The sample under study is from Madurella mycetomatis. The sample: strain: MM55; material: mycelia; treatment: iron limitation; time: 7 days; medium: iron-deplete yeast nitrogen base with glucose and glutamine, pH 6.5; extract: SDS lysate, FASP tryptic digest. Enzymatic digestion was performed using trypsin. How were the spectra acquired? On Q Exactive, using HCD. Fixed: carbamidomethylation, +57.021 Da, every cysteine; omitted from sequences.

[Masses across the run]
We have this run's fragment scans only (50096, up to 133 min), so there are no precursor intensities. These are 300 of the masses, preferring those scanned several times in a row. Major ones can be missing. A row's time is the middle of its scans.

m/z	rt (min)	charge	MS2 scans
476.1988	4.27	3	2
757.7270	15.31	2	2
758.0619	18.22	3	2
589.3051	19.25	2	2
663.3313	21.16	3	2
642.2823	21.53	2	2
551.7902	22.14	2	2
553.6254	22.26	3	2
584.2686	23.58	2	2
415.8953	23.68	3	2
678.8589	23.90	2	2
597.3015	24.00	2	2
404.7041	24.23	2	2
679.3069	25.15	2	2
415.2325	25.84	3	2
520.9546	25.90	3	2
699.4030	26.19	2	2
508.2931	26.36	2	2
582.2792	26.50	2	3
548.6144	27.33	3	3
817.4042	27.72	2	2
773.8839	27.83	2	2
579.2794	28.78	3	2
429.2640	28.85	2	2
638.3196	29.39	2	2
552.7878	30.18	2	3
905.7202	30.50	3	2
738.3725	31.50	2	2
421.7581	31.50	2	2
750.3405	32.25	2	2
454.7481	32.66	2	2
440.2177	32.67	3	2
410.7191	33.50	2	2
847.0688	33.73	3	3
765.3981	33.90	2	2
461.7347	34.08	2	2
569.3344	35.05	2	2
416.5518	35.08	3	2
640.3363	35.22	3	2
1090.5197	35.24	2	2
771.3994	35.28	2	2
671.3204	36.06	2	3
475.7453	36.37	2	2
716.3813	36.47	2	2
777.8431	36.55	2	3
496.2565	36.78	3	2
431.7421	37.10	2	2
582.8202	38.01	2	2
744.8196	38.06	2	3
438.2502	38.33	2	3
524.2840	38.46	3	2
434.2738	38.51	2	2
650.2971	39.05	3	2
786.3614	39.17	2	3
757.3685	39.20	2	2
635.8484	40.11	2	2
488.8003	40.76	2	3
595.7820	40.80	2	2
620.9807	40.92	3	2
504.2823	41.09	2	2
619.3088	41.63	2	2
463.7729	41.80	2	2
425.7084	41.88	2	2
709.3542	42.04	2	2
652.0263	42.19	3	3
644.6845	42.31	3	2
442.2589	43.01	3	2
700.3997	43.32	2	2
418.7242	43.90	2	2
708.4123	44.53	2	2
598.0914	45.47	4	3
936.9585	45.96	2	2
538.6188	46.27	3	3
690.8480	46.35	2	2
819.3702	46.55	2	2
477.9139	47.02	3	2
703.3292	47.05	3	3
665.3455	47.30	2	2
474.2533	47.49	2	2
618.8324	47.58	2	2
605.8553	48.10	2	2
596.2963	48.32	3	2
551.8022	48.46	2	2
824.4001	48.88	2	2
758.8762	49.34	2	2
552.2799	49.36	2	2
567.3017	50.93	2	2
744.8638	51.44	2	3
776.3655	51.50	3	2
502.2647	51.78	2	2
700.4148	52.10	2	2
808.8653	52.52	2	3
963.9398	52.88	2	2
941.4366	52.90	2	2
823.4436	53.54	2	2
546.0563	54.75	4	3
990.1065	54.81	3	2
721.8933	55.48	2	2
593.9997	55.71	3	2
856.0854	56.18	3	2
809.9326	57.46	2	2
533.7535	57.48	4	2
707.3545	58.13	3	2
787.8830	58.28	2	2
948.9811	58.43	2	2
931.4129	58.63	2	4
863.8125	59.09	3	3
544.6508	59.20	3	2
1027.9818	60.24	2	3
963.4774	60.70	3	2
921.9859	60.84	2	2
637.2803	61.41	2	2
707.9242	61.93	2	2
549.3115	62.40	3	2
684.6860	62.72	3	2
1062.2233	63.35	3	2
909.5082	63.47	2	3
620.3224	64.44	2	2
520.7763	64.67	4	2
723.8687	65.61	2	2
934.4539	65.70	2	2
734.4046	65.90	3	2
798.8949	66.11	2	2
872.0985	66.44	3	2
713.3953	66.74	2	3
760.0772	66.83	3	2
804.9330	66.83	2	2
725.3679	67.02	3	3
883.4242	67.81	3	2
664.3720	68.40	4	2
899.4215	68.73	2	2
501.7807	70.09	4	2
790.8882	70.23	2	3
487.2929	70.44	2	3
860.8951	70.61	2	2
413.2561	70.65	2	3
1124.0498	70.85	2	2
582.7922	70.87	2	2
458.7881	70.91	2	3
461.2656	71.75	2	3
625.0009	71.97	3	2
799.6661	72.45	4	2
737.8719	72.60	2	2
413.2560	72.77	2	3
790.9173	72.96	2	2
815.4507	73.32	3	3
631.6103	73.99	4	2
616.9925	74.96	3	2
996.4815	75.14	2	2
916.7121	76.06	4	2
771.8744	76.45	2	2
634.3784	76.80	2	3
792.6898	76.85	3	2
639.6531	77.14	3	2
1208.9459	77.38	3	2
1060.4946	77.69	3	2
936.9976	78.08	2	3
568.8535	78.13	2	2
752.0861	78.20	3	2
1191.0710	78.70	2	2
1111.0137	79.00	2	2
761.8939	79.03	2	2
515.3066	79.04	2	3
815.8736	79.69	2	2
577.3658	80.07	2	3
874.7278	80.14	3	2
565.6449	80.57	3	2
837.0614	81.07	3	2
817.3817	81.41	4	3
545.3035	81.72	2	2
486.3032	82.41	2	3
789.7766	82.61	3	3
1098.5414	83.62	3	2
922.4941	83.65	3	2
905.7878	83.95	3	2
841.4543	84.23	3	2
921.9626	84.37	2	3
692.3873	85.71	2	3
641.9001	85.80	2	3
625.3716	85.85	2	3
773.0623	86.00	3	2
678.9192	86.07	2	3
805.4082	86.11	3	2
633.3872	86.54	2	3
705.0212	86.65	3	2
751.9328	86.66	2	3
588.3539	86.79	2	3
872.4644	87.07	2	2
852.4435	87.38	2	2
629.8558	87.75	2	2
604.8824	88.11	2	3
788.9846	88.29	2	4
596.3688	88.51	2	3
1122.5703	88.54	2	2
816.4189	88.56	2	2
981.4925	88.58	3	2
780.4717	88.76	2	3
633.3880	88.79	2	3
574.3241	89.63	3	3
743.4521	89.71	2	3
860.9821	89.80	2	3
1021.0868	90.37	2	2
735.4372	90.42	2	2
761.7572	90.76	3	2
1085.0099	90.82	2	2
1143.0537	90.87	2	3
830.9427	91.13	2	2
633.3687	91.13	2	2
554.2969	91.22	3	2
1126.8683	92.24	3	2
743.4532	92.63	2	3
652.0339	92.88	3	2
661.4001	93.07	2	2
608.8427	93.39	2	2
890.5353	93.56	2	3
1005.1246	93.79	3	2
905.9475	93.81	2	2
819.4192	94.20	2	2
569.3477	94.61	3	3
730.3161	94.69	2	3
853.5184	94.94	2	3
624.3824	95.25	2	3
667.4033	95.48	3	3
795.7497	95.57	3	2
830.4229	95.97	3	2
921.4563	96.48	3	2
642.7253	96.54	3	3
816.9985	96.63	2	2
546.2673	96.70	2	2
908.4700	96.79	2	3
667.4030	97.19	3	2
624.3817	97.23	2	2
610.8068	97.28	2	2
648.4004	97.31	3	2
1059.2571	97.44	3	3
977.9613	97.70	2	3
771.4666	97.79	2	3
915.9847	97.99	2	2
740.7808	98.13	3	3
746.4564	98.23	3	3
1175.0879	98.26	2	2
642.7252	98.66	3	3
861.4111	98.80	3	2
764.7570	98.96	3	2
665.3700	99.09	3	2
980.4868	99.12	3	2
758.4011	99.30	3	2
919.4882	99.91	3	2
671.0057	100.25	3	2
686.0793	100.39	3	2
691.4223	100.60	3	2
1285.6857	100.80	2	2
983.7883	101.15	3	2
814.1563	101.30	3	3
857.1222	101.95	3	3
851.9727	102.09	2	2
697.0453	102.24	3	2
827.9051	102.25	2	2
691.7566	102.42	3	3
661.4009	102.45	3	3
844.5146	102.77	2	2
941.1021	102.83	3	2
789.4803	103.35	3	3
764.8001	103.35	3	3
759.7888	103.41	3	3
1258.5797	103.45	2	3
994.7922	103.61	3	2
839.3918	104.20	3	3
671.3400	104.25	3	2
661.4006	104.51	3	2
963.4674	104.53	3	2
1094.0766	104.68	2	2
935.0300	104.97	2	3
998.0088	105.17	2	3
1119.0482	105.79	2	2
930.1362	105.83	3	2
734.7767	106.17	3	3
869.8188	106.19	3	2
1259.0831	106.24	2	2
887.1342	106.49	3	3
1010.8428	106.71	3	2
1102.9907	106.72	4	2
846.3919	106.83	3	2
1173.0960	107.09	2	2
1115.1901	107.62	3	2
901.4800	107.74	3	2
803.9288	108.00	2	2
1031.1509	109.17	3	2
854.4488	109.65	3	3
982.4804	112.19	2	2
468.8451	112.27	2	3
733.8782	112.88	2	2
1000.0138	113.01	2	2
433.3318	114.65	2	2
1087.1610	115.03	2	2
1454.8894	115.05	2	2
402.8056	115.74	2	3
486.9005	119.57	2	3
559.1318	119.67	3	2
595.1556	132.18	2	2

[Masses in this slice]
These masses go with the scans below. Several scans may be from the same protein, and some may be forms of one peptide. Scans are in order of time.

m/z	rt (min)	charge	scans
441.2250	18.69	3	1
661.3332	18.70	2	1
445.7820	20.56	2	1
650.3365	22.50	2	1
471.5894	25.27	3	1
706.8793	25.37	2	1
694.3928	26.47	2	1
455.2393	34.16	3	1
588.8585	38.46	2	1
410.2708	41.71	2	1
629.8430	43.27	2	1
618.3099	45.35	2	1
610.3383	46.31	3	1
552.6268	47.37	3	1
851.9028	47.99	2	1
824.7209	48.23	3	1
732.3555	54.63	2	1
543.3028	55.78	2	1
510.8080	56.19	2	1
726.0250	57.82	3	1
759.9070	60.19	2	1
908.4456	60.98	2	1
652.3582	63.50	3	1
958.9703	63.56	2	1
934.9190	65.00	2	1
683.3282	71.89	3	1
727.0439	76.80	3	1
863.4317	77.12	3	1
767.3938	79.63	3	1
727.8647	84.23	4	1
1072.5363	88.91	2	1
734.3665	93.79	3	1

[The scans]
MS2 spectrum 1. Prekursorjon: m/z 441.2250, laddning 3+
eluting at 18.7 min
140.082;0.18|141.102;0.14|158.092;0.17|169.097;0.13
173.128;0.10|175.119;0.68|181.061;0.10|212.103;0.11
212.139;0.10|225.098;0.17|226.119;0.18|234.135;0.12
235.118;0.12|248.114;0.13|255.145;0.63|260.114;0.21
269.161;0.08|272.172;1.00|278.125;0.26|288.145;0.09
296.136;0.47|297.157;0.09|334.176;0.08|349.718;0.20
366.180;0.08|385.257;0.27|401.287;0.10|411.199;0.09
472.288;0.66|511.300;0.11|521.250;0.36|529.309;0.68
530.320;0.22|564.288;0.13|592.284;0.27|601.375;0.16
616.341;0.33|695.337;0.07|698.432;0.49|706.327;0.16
First choice: ASHPAGANSGSLPR
Confidence: firm, 99%
Fragment annotation: 175.119: y1; 272.172: y2; 385.257: y3; 472.288: y4; 529.309: y5; 616.341: y6; 296.136: b3; 521.250: b6; 592.284: b7; 706.327: b8; 158.092: y1-NH3; 255.145: y2-NH3; 511.300: y5-H2O; 278.125: b3-H2O; 564.288: a7; 141.102: int PA-CO; 169.097: int PA; 225.098: int SH; 226.119: int PAG; 235.118: int HP; 297.157: int PAGA; 411.199: int PAGAN

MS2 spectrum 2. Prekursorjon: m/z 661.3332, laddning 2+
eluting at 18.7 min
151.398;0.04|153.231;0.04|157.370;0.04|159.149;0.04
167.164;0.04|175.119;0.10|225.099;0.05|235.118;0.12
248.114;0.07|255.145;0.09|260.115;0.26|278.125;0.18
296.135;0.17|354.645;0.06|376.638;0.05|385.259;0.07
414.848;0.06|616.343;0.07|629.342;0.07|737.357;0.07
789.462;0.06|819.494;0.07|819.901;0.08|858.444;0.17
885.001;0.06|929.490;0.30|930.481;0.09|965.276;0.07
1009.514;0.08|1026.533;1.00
The same neutral mass as scan 1, at another charge and at about the same time. Recurring here: scan 1's b3, y1, y3 and y6.
First choice: ASHPAGANSGSLPR
Confidence: good, 90%
Fragment annotation: 175.119: y1; 385.259: y3; 616.343: y6; 858.444: y9; 929.490: y10; 1026.533: y11; 296.135: b3; 255.145: y2-NH3; 1009.514: y11-NH3; 278.125: b3-H2O; 225.099: int SH; 235.118: int HP

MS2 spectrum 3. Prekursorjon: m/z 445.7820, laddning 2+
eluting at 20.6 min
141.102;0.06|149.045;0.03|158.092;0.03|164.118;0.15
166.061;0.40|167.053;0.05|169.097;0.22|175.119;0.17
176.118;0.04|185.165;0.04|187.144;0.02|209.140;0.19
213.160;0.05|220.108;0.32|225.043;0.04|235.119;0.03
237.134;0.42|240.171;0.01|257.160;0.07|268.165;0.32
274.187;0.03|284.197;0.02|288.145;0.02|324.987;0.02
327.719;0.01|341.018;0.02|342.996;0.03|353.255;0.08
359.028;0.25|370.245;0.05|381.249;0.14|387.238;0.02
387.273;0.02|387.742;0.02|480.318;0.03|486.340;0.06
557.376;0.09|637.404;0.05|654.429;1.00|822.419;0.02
First choice: VHPAVIVR
Confidence: firm, 99%
Fragment annotation: 175.119: y1; 274.187: y2; 387.273: y3; 486.340: y4; 557.376: y5; 654.429: y6; 327.719: y6++; 237.134: b2; 158.092: y1-NH3; 257.160: y2-NH3; 370.245: y3-NH3; 637.404: y6-NH3; 209.140: a2; 141.102: int PA-CO; 169.097: int PA; 185.165: int VI-CO; 213.160: int VI; 235.119: int HP; 268.165: int PAV; 284.197: int AVI; 381.249: int PAVI; 480.318: int PAVIV

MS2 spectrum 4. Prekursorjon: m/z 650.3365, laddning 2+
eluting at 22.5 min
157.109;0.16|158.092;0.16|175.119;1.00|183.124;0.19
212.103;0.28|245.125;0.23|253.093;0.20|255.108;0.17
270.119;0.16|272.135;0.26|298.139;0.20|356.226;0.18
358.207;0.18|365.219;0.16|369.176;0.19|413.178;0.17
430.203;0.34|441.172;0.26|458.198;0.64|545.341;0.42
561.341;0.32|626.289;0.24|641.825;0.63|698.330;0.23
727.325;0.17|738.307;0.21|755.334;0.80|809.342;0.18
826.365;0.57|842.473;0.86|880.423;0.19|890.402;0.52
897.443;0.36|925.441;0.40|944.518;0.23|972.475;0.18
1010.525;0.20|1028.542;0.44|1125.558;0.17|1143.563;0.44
First choice: RDGEPAEAVLSR
Confidence: firm, 99%
Fragment annotation: 175.119: y1; 545.341: y5; 842.473: y8; 1028.542: y10; 1143.563: y11; 272.135: b2; 458.198: b4; 626.289: b6; 755.334: b7; 826.365: b8; 925.441: b9; 1125.558: b11; 157.109: y1-H2O; 158.092: y1-NH3; 245.125: y2-NH3; 358.207: y3-NH3; 1010.525: y10-H2O; 255.108: b2-NH3; 441.172: b4-NH3; 738.307: b7-NH3; 809.342: b8-NH3; 430.203: a4; 897.443: a9; 641.825: p-NH3++; 298.139: int EPA; 369.176: int PAEA

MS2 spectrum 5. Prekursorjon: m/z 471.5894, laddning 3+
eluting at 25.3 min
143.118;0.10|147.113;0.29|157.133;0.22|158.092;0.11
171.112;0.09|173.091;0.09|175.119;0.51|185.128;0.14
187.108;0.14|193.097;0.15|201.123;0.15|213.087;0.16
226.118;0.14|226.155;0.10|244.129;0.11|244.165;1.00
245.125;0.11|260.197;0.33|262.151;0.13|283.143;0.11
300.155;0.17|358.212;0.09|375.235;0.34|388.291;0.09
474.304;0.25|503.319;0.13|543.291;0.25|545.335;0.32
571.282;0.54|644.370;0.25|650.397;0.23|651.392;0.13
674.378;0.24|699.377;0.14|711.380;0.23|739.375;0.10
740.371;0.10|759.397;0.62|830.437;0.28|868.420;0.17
Compared with scan 4, the neutral mass is about 113.09 Da heavier. Recurring here: that scan's y1 and y5. Moved by the same mass: that scan's b4 to 571.282 (b5 here), b6 to 739.375 (b7 here), b7 to 868.420 (b8 here).
First choice: LRDGEPAEAVLSR
Confidence: firm, 99%
Fragment annotation: 175.119: y1; 262.151: y2; 375.235: y3; 474.304: y4; 545.335: y5; 674.378: y6; 571.282: b5; 739.375: b7; 868.420: b8; 158.092: y1-NH3; 245.125: y2-NH3; 358.212: y3-NH3; 543.291: a5; 711.380: a7; 300.155: int EAV

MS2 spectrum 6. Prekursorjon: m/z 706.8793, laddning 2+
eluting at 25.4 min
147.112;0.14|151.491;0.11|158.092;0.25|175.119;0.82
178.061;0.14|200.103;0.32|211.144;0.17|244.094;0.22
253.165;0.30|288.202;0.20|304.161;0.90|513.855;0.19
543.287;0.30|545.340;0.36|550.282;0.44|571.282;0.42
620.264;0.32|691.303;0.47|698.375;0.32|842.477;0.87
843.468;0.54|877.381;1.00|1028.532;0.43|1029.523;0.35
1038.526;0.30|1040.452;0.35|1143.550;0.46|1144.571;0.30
Same neutral mass as scan 5, at another charge and at about the same time. The peaks in common include that scan's b5, y1 and y5.
First choice: LRDGEPAEAVLSR
Confidence: firm, 99%
Fragment annotation: 175.119: y1; 545.340: y5; 842.477: y8; 1028.532: y10; 1143.550: y11; 571.282: b5; 1038.526: b10; 158.092: y1-NH3; 253.165: b2-NH3; 543.287: a5; 698.375: p-NH3++

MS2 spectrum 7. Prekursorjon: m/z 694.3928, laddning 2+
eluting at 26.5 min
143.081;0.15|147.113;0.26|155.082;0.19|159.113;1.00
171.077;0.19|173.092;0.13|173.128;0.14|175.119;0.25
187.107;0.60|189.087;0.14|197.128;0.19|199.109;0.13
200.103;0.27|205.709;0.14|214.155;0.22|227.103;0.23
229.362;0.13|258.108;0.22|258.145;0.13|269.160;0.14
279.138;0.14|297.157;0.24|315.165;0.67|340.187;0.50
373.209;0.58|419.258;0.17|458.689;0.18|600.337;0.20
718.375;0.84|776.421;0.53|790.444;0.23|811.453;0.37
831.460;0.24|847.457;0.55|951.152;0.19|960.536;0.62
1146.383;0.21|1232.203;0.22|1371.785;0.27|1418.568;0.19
First choice: SVQILAVEEGSKK
Confidence: firm, 99%
Fragment annotation: 147.113: y1; 419.258: y4; 776.421: y7; 847.457: y8; 960.536: y9; 187.107: b2; 315.165: b3; 297.157: b3-H2O; 159.113: a2

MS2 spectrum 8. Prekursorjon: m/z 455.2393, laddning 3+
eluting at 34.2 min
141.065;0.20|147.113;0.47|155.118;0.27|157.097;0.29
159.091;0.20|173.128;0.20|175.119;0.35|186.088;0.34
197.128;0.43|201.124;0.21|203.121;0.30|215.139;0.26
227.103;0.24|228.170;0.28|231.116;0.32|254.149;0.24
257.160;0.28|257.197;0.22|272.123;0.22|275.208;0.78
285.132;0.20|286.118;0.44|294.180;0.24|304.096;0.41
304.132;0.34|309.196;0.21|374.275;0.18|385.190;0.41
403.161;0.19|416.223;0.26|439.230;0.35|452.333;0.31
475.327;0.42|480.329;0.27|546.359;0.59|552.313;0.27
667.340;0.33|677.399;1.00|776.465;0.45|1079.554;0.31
First choice: AGGVGDMVMATVKK
Confidence: firm, 99%
Fragment annotation: 147.113: y1; 275.208: y2; 374.275: y3; 475.327: y4; 546.359: y5; 677.399: y6; 776.465: y7; 1079.554: y10; 186.088: b3; 257.197: y2-H2O; 272.123: int VGD; 304.096: int GDM; 304.132: int MAT; 403.161: int VGDM

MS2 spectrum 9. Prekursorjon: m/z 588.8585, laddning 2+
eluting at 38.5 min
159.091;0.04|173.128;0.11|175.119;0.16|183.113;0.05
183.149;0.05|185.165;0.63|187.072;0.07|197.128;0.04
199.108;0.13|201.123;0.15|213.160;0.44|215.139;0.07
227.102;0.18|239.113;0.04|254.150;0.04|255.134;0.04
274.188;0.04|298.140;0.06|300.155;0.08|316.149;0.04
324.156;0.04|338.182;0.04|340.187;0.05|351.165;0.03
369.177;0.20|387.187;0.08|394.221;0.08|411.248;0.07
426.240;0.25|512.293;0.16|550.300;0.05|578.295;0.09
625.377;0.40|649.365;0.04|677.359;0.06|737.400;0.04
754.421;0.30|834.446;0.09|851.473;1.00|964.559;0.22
First choice: VILPELTHVR
Confidence: firm, 99%
Fragment annotation: 175.119: y1; 274.188: y2; 411.248: y3; 512.293: y4; 625.377: y5; 754.421: y6; 851.473: y7; 426.240: y7++; 964.559: y8; 213.160: b2; 394.221: y3-NH3; 737.400: y6-NH3; 834.446: y7-NH3; 185.165: a2; 197.128: int LT-H2O; 199.108: int PE-CO; 215.139: int LT; 227.102: int PE; 239.113: int TH; 338.182: int THV; 340.187: int LPE; 578.295: int PELTH; 677.359: int PELTHV

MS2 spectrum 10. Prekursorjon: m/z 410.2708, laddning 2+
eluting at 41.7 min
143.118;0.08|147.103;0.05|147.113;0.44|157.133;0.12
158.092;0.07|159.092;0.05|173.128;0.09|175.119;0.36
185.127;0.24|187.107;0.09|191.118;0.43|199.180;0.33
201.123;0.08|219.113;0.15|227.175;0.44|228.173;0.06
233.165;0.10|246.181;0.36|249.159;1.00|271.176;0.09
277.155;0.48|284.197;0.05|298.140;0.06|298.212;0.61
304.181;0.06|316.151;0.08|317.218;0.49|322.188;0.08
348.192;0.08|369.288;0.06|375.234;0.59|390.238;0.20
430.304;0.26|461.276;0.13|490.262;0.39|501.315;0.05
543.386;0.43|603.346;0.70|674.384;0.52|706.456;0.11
First choice: LYIIAVK
Confidence: firm, 99%
Fragment annotation: 147.113: y1; 246.181: y2; 317.218: y3; 430.304: y4; 543.386: y5; 706.456: y6; 277.155: b2; 390.238: b3; 249.159: a2; 284.197: int IAV; 298.212: int IIA; 461.276: int YIIA

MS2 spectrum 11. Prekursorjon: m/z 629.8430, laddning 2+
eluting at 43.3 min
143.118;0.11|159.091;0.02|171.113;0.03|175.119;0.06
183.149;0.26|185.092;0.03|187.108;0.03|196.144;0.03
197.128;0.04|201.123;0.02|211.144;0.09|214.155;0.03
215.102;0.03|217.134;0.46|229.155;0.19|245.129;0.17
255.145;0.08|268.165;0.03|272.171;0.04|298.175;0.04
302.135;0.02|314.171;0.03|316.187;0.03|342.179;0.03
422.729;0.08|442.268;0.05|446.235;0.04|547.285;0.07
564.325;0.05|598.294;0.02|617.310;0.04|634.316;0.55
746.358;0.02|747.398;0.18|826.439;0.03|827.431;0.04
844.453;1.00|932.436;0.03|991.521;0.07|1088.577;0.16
First choice: AVPFPISTSSPR
Confidence: firm, 99%
Fragment annotation: 175.119: y1; 272.171: y2; 446.235: y4; 547.285: y5; 634.316: y6; 747.398: y7; 844.453: y8; 422.729: y8++; 991.521: y9; 1088.577: y10; 171.113: b2; 268.165: b3; 255.145: y2-NH3; 342.179: y3-NH3; 826.439: y8-H2O; 827.431: y8-NH3; 143.118: a2; 183.149: int PI-CO; 185.092: int SP; 197.128: int VP; 201.123: int IS; 211.144: int PI; 217.134: int PF-CO; 245.129: int PF; 298.175: int PIS

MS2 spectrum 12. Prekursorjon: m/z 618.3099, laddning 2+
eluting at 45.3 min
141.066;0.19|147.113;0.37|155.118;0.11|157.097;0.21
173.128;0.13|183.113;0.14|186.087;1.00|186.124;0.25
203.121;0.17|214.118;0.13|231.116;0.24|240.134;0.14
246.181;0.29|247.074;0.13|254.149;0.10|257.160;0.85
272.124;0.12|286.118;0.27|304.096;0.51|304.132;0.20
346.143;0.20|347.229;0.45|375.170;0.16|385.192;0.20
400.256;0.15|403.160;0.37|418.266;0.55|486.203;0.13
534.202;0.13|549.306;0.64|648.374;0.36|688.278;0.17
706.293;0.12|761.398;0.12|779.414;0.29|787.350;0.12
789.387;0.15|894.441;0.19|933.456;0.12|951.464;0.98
Against scan 8, this peptide measures about 128.09 Da lighter. Shared peaks include scan 8's b3 and y1. Moved by the same mass: that scan's y3 to 246.181 (y2 here), y4 to 347.229 (y3 here), y5 to 418.266 (y4 here), y6 to 549.306 (y5 here), y7 to 648.374 (y6 here).
First choice: AGGVGDMVMATVK
Confidence: firm, 99%
Fragment annotation: 147.113: y1; 246.181: y2; 347.229: y3; 418.266: y4; 549.306: y5; 648.374: y6; 779.414: y7; 894.441: y8; 951.464: y9; 186.087: b3; 400.256: y4-H2O; 761.398: y7-H2O; 933.456: y9-H2O; 157.097: int GV; 203.121: int MV-CO; 214.118: int GGV; 231.116: int MV; 247.074: int DM; 272.124: int VGD; 304.096: int GDM; 304.132: int MAT; 346.143: int DMV

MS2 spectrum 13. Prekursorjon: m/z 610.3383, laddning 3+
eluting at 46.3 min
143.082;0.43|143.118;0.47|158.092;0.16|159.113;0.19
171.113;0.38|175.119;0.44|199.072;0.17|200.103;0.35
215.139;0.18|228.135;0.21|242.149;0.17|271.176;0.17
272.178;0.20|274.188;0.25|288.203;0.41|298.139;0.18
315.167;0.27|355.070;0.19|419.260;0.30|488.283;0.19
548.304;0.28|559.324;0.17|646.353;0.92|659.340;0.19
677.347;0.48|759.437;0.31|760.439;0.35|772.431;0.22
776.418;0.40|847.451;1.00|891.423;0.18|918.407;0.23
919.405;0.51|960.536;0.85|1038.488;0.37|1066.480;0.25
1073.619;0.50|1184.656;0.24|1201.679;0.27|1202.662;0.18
Compared with scan 7, this peptide measures about 441.22 Da heavier. Recurring here: scan 7's y4, y7, y8 and y9.
First choice: AAGLESVQILAVEEGSKK
Confidence: firm, 99%
Fragment annotation: 419.260: y4; 548.304: y5; 677.347: y6; 776.418: y7; 847.451: y8; 960.536: y9; 1073.619: y10; 1201.679: y11; 143.082: b2; 200.103: b3; 659.340: y6-H2O; 1184.656: y11-NH3; 242.149: int AGL; 315.167: int SVQ

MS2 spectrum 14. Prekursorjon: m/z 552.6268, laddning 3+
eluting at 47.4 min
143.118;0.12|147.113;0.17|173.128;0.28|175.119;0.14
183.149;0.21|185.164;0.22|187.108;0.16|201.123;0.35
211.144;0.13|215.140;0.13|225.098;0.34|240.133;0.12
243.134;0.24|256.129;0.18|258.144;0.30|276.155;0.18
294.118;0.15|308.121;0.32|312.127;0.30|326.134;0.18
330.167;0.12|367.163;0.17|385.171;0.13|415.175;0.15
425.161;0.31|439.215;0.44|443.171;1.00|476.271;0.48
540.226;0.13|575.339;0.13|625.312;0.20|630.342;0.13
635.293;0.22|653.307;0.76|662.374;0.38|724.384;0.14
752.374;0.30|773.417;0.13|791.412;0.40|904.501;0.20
First choice: HSSMPIVIESVSLEK
Confidence: firm, 99%
Fragment annotation: 147.113: y1; 276.155: y2; 476.271: y4; 575.339: y5; 662.374: y6; 791.412: y7; 904.501: y8; 225.098: b2; 312.127: b3; 443.171: b4; 540.226: b5; 653.307: b6; 752.374: b7; 258.144: y2-H2O; 294.118: b3-H2O; 425.161: b4-H2O; 635.293: b6-H2O; 625.312: b12-H2O++; 415.175: a4; 724.384: a7; 173.128: int SL-CO; 183.149: int PI-CO; 187.108: int SV; 201.123: int SL; 211.144: int PI; 215.140: int IE-CO; 243.134: int IE; 330.167: int IES

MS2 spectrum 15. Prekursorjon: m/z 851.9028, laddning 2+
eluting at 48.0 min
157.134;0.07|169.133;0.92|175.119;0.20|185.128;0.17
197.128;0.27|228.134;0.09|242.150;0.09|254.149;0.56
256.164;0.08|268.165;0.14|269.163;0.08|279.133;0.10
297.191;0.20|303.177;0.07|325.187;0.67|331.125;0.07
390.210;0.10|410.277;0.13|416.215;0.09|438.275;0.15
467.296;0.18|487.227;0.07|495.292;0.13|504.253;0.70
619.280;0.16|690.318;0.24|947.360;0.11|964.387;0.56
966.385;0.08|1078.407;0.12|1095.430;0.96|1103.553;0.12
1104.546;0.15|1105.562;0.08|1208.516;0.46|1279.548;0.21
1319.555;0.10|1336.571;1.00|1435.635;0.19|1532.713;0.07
First choice: GLPVGAIMNCADNSGAR
Confidence: firm, 99%
Fragment annotation: 175.119: y1; 303.177: y3; 390.210: y4; 504.253: y5; 619.280: y6; 690.318: y7; 964.387: y9; 1095.430: y10; 1208.516: y11; 1279.548: y12; 1336.571: y13; 1435.635: y14; 268.165: b3; 495.292: b6; 487.227: y5-NH3; 947.360: y9-NH3; 1078.407: y10-NH3; 1319.555: y13-NH3; 467.296: a6; 157.134: int AI-CO; 169.133: int PV-CO; 185.128: int AI; 197.128: int PV; 228.134: int VGA; 242.150: int GAI; 254.149: int PVG; 325.187: int PVGA

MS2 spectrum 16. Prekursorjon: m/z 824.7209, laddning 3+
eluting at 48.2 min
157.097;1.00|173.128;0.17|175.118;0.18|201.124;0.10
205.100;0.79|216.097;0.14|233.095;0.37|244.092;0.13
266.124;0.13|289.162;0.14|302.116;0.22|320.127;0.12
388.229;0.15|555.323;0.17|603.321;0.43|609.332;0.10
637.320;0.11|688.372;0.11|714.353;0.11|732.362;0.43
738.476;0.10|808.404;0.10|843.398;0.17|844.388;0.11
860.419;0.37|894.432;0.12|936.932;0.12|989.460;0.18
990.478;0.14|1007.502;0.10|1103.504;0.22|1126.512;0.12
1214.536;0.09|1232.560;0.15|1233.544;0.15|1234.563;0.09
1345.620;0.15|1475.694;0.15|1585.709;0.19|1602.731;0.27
First choice: TMSLGELHQELENEQESQVNR isolated at M+1
Confidence: firm, 99%
Fragment annotation: 175.118: y1; 289.162: y2; 388.229: y3; 603.321: y5; 860.419: y7; 989.460: y8; 1103.504: y9; 1345.620: y11; 1602.731: y13; 233.095: b2; 320.127: b3; 732.362: b7; 1126.512: b10; 843.398: y7-NH3; 1214.536: y10-H2O; 1585.709: y13-NH3; 302.116: b3-H2O; 714.353: b7-H2O; 205.100: a2; 173.128: int SL-CO; 201.124: int SL; 216.097: int SQ; 244.092: int EN; 266.124: int HQ

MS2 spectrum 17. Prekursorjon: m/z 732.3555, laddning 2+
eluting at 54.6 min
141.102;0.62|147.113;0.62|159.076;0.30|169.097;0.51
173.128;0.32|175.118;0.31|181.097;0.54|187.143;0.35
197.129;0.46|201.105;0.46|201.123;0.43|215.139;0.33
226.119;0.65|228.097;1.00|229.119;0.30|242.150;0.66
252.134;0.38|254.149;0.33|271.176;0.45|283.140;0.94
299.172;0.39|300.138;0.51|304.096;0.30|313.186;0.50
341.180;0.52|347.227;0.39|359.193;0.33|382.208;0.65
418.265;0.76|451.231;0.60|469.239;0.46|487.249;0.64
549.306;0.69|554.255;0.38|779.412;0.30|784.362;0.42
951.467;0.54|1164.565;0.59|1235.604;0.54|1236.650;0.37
Compared with scan 12, the neutral mass is about 228.09 Da heavier. Shared peaks include that scan's y1, y3, y4, y5, y7 and y9.
First choice: MPAGGVGDMVMATVK
Confidence: firm, 99%
Fragment annotation: 147.113: y1; 347.227: y3; 418.265: y4; 549.306: y5; 779.412: y7; 951.467: y9; 1164.565: y12; 1235.604: y13; 300.138: b3; 201.105: a2; 226.119: int PAG; 283.140: int PAGG; 304.096: int GDM; 382.208: int PAGGV

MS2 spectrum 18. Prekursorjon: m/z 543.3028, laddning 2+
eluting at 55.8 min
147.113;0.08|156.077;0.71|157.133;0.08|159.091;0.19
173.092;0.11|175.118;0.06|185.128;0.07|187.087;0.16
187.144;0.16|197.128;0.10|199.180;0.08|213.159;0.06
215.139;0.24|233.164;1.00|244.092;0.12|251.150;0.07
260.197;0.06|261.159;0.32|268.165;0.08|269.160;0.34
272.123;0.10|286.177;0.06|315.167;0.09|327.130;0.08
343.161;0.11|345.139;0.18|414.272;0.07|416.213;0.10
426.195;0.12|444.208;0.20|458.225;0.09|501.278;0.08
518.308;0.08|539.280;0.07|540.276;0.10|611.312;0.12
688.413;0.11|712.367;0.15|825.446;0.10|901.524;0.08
First choice: FIITAGDVIH
Confidence: firm, 99%
Fragment annotation: 156.077: y1; 269.160: y2; 540.276: y5; 611.312: y6; 712.367: y7; 825.446: y8; 261.159: b2; 251.150: y2-H2O; 233.164: a2; 173.092: int TA; 187.144: int IT-CO; 197.128: int IT-H2O; 213.159: int VI; 215.139: int IT; 244.092: int AGD; 268.165: int ITA-H2O; 272.123: int GDV; 286.177: int ITA; 343.161: int AGDV; 345.139: int TAGD

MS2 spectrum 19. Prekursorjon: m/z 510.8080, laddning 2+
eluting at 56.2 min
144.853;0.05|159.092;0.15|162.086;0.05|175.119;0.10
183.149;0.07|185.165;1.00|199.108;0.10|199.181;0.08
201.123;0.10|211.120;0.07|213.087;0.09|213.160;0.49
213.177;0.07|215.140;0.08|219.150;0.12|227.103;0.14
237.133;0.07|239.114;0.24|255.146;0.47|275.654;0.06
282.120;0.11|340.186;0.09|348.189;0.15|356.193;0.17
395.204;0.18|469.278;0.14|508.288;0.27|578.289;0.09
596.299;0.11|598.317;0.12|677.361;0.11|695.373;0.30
Against scan 9, the neutral mass is about 156.10 Da lighter. Recurring here: scan 9's b2. Moved by the same mass: that scan's y3 to 255.146 (y2 here), y4 to 356.193 (y3 here), y5 to 469.278 (y4 here), y6 to 598.317 (y5 here), y7 to 695.373 (y6 here).
First choice: VILPELTHV
Confidence: firm, 99%
Fragment annotation: 255.146: y2; 356.193: y3; 469.278: y4; 598.317: y5; 695.373: y6; 348.189: y6++; 213.160: b2; 237.133: y2-H2O; 677.361: y6-H2O; 185.165: a2; 199.108: int PE-CO; 211.120: int TH-CO; 215.140: int LT; 227.103: int PE; 239.114: int TH; 340.186: int LPE

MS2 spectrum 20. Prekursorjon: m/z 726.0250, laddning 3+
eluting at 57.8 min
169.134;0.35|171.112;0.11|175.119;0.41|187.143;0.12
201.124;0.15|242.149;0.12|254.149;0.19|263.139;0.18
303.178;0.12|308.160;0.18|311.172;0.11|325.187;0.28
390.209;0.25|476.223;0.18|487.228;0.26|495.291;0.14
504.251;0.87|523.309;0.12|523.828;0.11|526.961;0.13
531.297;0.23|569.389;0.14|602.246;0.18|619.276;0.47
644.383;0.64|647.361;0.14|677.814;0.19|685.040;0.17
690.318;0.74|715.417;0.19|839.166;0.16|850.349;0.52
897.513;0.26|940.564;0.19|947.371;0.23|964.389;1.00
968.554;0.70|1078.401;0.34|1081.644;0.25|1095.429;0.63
Compared with scan 15, the neutral mass is about 473.26 Da heavier. Recurring here: that scan's y1, y3, y4, y5, y6, y7, y9 and y10. Moved by the same mass: scan 15's b6 to 968.554 (b10 here).
First choice: KMTLGLPVGAIMNCADNSGAR
Confidence: firm, 99%
Fragment annotation: 175.119: y1; 303.178: y3; 390.209: y4; 504.251: y5; 619.276: y6; 690.318: y7; 850.349: y8; 964.389: y9; 1095.429: y10; 531.297: b5; 644.383: b6; 897.513: b9; 968.554: b10; 1081.644: b11; 487.228: y5-NH3; 602.246: y6-NH3; 947.371: y9-NH3; 1078.401: y10-NH3; 940.564: a10; 171.112: int LG; 242.149: int GAI; 254.149: int PVG; 325.187: int PVGA

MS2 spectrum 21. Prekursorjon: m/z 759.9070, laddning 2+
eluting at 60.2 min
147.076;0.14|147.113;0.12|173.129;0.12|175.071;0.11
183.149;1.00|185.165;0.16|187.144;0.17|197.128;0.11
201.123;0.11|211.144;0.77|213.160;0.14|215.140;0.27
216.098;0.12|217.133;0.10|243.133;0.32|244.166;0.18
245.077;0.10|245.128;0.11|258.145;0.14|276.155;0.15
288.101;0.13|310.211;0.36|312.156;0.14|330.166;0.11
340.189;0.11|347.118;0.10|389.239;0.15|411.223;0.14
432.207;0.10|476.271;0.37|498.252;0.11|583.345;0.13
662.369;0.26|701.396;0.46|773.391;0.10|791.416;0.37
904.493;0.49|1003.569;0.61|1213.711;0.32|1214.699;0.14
Compared with scan 14, this peptide measures about 137.06 Da lighter. The peaks in common include that scan's y1, y2, y4, y6, y7 and y8. Shifted by that mass: scan 14's b3 to 175.071 (b2 here).
First choice: SSMPIVIESVSLEK
Confidence: firm, 99%
Fragment annotation: 147.113: y1; 276.155: y2; 389.239: y3; 476.271: y4; 662.369: y6; 791.416: y7; 904.493: y8; 1003.569: y9; 1213.711: y11; 175.071: b2; 258.145: y2-H2O; 288.101: b3-H2O; 147.076: a2; 310.211: int PIV; 312.156: int IES-H2O; 330.166: int IES

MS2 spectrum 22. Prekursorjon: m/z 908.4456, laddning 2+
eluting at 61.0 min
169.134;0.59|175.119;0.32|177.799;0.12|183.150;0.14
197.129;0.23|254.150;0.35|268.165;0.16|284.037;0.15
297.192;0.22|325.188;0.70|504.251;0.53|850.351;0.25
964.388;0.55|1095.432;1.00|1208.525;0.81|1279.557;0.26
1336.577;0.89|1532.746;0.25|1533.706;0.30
Against scan 15, this peptide measures about 113.09 Da heavier. The peaks in common include that scan's y1, y5, y9, y10, y11, y12 and y13.
First choice: LGLPVGAIMNCADNSGAR
Confidence: good, 90%
Fragment annotation: 175.119: y1; 504.251: y5; 850.351: y8; 964.388: y9; 1095.432: y10; 1208.525: y11; 1279.557: y12; 1336.577: y13; 169.134: int PV-CO; 197.129: int PV; 254.150: int PVG; 268.165: int GLP; 325.188: int PVGA

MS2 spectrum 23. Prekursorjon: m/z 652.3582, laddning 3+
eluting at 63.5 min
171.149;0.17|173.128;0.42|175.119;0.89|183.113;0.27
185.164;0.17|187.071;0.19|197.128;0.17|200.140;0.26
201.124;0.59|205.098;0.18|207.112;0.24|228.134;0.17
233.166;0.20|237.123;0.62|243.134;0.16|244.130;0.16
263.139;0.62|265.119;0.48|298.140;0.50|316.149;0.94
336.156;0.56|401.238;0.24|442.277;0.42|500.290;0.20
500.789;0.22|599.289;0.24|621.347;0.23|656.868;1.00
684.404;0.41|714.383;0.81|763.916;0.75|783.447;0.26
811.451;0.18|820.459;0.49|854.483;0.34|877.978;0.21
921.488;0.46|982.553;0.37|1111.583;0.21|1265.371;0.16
First choice: ISDLVDALEQATTRPAVR
Confidence: firm, 99%
Fragment annotation: 175.119: y1; 442.277: y4; 500.290: y9++; 621.347: y11++; 656.868: y12++; 714.383: y13++; 763.916: y14++; 820.459: y15++; 877.978: y16++; 921.488: y17++; 201.124: b2; 316.149: b3; 783.447: y7-NH3; 854.483: y8-NH3; 1111.583: y10-NH3; 811.451: y15-H2O++; 183.113: b2-H2O; 298.140: b3-H2O; 173.128: a2; 187.071: int DA; 243.134: int LE; 500.789: y9++ iso1

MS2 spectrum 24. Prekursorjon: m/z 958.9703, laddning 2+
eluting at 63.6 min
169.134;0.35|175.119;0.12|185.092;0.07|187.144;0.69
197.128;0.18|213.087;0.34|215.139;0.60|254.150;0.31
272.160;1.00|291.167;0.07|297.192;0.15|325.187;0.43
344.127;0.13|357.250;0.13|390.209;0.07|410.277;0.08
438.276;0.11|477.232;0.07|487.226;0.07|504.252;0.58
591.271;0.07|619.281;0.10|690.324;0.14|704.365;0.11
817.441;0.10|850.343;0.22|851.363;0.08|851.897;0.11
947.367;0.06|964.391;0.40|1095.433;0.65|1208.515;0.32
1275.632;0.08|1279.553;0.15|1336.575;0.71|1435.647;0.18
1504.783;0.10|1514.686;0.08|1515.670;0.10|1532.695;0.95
Relative to scan 22, the neutral mass is about 101.05 Da heavier. Shared peaks include that scan's y1, y5, y8, y9, y10, y11, y12 and y13.
First choice: TLGLPVGAIMNCADNSGAR
Confidence: firm, 99%
Fragment annotation: 175.119: y1; 390.209: y4; 504.252: y5; 619.281: y6; 690.324: y7; 850.343: y8; 964.391: y9; 1095.433: y10; 1208.515: y11; 1279.553: y12; 1336.575: y13; 1435.647: y14; 1532.695: y15; 851.897: y17++; 215.139: b2; 272.160: b3; 487.226: y5-NH3; 947.367: y9-NH3; 1514.686: y15-H2O; 1515.670: y15-NH3; 197.128: b2-H2O; 254.150: b3-H2O; 187.144: a2; 325.187: int PVGA

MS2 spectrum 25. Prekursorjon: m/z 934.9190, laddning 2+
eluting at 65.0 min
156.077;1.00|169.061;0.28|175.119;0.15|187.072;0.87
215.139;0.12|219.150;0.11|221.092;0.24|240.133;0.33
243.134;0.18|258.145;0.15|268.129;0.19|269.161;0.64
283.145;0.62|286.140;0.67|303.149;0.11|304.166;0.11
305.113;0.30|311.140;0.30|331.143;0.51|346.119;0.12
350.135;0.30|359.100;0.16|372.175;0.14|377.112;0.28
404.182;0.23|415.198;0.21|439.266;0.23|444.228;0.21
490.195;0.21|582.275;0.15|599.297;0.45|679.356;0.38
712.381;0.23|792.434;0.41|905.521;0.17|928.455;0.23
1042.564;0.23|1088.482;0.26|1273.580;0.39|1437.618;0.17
First choice: EGVFYGQCSEICGILH
Confidence: firm, 99%
Fragment annotation: 156.077: y1; 269.161: y2; 439.266: y4; 599.297: y5; 712.381: y6; 928.455: y8; 1088.482: y9; 187.072: b2; 286.140: b3; 169.061: b2-H2O; 268.129: b3-H2O; 415.198: b4-H2O; 258.145: a3; 215.139: int EI-CO; 221.092: int YG; 243.134: int EI; 283.145: int FY-CO; 304.166: int GVF; 311.140: int FY; 331.143: int ICG; 346.119: int GQC; 359.100: int CSE-H2O; 377.112: int CSE; 444.228: int ICGI; 490.195: int CSEI

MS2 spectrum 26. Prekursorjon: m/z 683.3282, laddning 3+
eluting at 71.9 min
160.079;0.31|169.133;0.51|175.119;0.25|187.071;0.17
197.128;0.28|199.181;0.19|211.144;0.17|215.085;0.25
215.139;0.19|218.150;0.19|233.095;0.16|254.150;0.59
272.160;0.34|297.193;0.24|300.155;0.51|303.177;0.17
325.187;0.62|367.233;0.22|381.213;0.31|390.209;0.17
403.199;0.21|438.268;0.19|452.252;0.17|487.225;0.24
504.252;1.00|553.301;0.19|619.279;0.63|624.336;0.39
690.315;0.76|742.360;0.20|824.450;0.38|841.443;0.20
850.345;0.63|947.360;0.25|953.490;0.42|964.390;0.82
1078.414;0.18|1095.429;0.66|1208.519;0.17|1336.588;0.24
Relative to scan 20, the neutral mass is about 128.09 Da lighter. The peaks in common include scan 20's y3, y4, y5, y6, y7, y8, y9 and y10. Moved by the same mass: that scan's b5 to 403.199 (b4 here).
First choice: MTLGLPVGAIMNCADNSGAR
Confidence: firm, 99%
Fragment annotation: 175.119: y1; 303.177: y3; 390.209: y4; 504.252: y5; 619.279: y6; 690.315: y7; 850.345: y8; 964.390: y9; 1095.429: y10; 1208.519: y11; 233.095: b2; 403.199: b4; 487.225: y5-NH3; 947.360: y9-NH3; 215.085: b2-H2O; 169.133: int PV-CO; 197.128: int PV; 211.144: int LP; 215.139: int TL; 254.150: int PVG; 272.160: int TLG; 325.187: int PVGA; 367.233: int GLPV; 438.268: int PVGAI
Another precursor seems to contribute: ADLLESIATAYAK, charge 2, m/z 683.36; its peaks: 187.071: b2; 218.150: y2; 300.155: b3; 381.213: y3; 452.252: y4; 553.301: y5; 624.336: y6; 824.450: y8; 953.490: y9

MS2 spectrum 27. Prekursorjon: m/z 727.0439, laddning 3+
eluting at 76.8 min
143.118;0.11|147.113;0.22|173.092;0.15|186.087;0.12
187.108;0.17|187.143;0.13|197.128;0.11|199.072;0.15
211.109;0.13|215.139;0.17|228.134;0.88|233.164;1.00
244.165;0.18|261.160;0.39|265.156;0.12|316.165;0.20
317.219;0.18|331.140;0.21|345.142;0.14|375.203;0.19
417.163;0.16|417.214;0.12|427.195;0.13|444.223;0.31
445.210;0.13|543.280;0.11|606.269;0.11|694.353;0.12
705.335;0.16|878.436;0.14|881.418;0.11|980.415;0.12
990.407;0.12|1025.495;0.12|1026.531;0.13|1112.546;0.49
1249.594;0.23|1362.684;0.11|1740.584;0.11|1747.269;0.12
Compared with scan 18, the neutral mass is about 1093.52 Da heavier. The peaks in common include that scan's b2. Moved by the same mass: scan 18's y1 to 1249.594 (y11 here), y2 to 1362.684 (y12 here).
First choice: FIITAGDVIHSFSCNSLGIK
Confidence: good, 90%
Fragment annotation: 147.113: y1; 317.219: y3; 878.436: y8; 1025.495: y9; 1112.546: y10; 1249.594: y11; 1362.684: y12; 261.160: b2; 233.164: a2; 345.142: int TAGD

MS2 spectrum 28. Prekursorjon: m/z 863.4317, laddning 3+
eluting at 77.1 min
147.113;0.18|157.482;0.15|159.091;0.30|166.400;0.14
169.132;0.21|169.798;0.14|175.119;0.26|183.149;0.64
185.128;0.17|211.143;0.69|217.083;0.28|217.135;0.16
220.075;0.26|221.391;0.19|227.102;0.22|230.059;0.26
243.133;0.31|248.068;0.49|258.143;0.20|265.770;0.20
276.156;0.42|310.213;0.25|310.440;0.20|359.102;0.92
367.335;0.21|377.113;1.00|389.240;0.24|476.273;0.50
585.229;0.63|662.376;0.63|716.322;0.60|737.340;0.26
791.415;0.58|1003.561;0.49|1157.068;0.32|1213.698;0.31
Compared with scan 14, the neutral mass is about 932.41 Da heavier. Shared peaks include scan 14's y1, y2, y4, y6 and y7.
First choice: CSEICGILHSSMPIVIESVSLEK
Confidence: good, 90%
Fragment annotation: 147.113: y1; 276.156: y2; 389.240: y3; 476.273: y4; 662.376: y6; 791.415: y7; 1003.561: y9; 1213.698: y11; 248.068: b2; 377.113: b3; 1157.068: b21++; 258.143: y2-H2O; 230.059: b2-H2O; 359.102: b3-H2O; 220.075: a2; 183.149: int PI-CO; 211.143: int PI; 217.083: int SE; 243.133: int EI; 310.213: int PIV

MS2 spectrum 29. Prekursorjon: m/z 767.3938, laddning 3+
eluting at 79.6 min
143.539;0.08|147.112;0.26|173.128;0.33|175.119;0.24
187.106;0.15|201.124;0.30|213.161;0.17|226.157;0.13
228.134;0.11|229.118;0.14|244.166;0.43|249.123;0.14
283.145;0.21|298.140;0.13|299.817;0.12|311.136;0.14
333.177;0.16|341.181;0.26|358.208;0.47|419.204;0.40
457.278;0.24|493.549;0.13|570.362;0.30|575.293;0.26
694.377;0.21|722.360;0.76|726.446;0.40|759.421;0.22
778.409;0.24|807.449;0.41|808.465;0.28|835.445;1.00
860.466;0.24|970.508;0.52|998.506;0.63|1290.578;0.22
First choice: RFDGVFLYFEDNAGVIVNPK
Confidence: firm, 99%
Fragment annotation: 147.112: y1; 244.166: y2; 358.208: y3; 457.278: y4; 570.362: y5; 726.446: y7; 419.204: b3; 575.293: b5; 722.360: b6; 835.445: b7; 998.506: b8; 226.157: y2-H2O; 341.181: y3-NH3; 807.449: a7; 970.508: a8; 213.161: int VI; 228.134: int AGV; 283.145: int YF-CO; 311.136: int YF

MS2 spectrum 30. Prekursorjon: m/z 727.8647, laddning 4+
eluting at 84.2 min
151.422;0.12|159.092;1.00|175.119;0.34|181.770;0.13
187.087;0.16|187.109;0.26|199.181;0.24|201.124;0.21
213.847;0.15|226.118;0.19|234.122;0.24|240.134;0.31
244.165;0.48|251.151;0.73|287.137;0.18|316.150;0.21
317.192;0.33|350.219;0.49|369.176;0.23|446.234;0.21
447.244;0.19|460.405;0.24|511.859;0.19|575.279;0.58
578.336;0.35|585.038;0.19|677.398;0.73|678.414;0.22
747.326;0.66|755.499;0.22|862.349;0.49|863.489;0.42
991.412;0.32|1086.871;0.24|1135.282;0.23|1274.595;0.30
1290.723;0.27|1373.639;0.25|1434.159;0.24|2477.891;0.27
First choice: LHVLDVWVDEAEKVGLLEDGDEEAAR isolated at M+1
Confidence: firm, 99%
Fragment annotation: 175.119: y1; 317.192: y3; 446.234: y4; 575.279: y5; 747.326: y7; 862.349: y8; 991.412: y9; 1274.595: y12; 1373.639: y13; 251.151: b2; 350.219: b3; 578.336: b5; 677.398: b6; 863.489: b7; 159.092: Imm-W

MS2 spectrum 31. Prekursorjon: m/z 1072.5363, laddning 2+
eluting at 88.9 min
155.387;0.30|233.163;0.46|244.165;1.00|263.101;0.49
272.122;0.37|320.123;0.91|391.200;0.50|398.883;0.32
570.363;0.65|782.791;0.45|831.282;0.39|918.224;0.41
Against scan 29, this peptide measures about 156.10 Da lighter. The peaks in common include that scan's y2 and y5. Moved by the same mass: that scan's b3 to 263.101 (b2 here).
First choice: FDGVFLYFEDNAGVIVNPK
Confidence: tentative, 60%
Other contenders: something else [tentative, 40%]
Fragment annotation: 244.165: y2; 570.363: y5; 263.101: b2; 320.123: b3; 272.122: int DGV

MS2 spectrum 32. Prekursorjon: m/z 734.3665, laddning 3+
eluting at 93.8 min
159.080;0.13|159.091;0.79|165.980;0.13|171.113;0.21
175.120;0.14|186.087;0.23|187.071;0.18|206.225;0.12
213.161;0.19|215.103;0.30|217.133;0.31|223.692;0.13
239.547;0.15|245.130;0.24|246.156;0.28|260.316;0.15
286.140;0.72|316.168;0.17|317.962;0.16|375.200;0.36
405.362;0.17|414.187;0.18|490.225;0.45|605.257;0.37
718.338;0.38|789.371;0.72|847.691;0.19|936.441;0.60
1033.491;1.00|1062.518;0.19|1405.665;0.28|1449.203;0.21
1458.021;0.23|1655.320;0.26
First choice: VDAVLGQLGEWPFALDDEAR
Confidence: firm, 99%
Fragment annotation: 175.120: y1; 246.156: y2; 375.200: y3; 490.225: y4; 605.257: y5; 718.338: y6; 789.371: y7; 936.441: y8; 1033.491: y9; 215.103: b2; 286.140: b3; 171.113: int AV; 186.087: int GQ; 187.071: int DA; 213.161: int VL; 217.133: int PF-CO; 245.130: int PF; 316.168: int PFA; 159.091: Imm-W

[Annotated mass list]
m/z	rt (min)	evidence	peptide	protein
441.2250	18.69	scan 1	ASHPAGANSGSLPR	Uncharacterized protein (A0A175VND8)
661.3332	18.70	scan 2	ASHPAGANSGSLPR	Uncharacterized protein (A0A175VND8)
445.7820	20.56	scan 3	VHPAVIVR	60S ribosomal protein L23-B (A0A175W000)
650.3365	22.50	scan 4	RDGEPAEAVLSR	leucine--tRNA ligase (A0A175W8V1)
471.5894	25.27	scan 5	LRDGEPAEAVLSR	leucine--tRNA ligase (A0A175W8V1)
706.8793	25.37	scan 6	LRDGEPAEAVLSR	leucine--tRNA ligase (A0A175W8V1)
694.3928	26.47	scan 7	SVQILAVEEGSKK	leucine--tRNA ligase (A0A175W8V1)
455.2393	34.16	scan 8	AGGVGDMVMATVKK	60S ribosomal protein L23-B (A0A175W000)
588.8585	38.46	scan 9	VILPELTHVR	cox2
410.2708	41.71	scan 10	LYIIAVK	60S ribosomal protein L23-B (A0A175W000)
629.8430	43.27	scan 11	AVPFPISTSSPR	Uncharacterized protein (A0A175VND8)
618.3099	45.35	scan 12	AGGVGDMVMATVK	60S ribosomal protein L23-B (A0A175W000)
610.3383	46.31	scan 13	AAGLESVQILAVEEGSKK	leucine--tRNA ligase (A0A175W8V1)
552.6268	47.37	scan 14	HSSMPIVIESVSLEK	cox2
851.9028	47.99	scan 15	GLPVGAIMNCADNSGAR	60S ribosomal protein L23-B (A0A175W000)
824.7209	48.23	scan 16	TMSLGELHQELENEQESQVNR isolated at M+1	Uncharacterized protein (A0A175VND8)
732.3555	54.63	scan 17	MPAGGVGDMVMATVK	60S ribosomal protein L23-B (A0A175W000)
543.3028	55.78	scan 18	FIITAGDVIH	cox2
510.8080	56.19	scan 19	VILPELTHV	cox2
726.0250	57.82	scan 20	KMTLGLPVGAIMNCADNSGAR	60S ribosomal protein L23-B (A0A175W000)
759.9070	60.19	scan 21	SSMPIVIESVSLEK	cox2
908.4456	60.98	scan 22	LGLPVGAIMNCADNSGAR	60S ribosomal protein L23-B (A0A175W000)
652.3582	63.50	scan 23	ISDLVDALEQATTRPAVR	Ribosomal RNA-processing protein 1 (A0A175WGM3)
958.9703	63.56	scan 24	TLGLPVGAIMNCADNSGAR	60S ribosomal protein L23-B (A0A175W000)
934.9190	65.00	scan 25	EGVFYGQCSEICGILH	cox2
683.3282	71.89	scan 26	MTLGLPVGAIMNCADNSGAR	60S ribosomal protein L23-B (A0A175W000)
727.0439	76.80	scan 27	FIITAGDVIHSFSCNSLGIK	cox2
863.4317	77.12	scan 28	CSEICGILHSSMPIVIESVSLEK	cox2
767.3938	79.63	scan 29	RFDGVFLYFEDNAGVIVNPK	60S ribosomal protein L23-B (A0A175W000)
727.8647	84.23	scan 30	LHVLDVWVDEAEKVGLLEDGDEEAAR isolated at M+1	Ribosomal RNA-processing protein 1 (A0A175WGM3)
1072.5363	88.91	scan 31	FDGVFLYFEDNAGVIVNPK (uncertain)	60S ribosomal protein L23-B (A0A175W000), if the peptide is right
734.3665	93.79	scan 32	VDAVLGQLGEWPFALDDEAR	Ribosomal RNA-processing protein 1 (A0A175WGM3)

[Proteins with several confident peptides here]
- Scans 1, 2, 11 and 16: 3 peptides of Uncharacterized protein (MMYC01_210633, A0A175VND8). These scans cover residues 121-141 and 172-197 of its 320 residues.
- Scans 3, 8, 10, 12, 15, 17, 20, 22, 24, 26 and 29: 11 peptides of 60S ribosomal protein L23-B (MMYC01_205454, A0A175W000). These scans cover residues 14-34, 36-42, 51-66, 75-82 and 89-108 of its 139 residues. Scan 31 may belong here too.
- Scans 4, 5, 6, 7 and 13: 4 peptides of leucine--tRNA ligase (MMYC01_202298, A0A175W8V1). These scans cover residues 1037-1049 and 1069-1086 of its 1119 residues.
- Scans 9, 14, 18, 19, 21, 25, 27 and 28: 8 peptides of Cytochrome c oxidase subunit 2 (cox2, I6NM95). These scans cover residues 166-195 and 213-242 of its 250 residues.
- Scans 23, 30 and 32: 3 peptides of Ribosomal RNA-processing protein 1 (MMYC01_200902, A0A175WGM3). These scans cover residues 156-175, 203-228 and 233-250 of its 293 residues.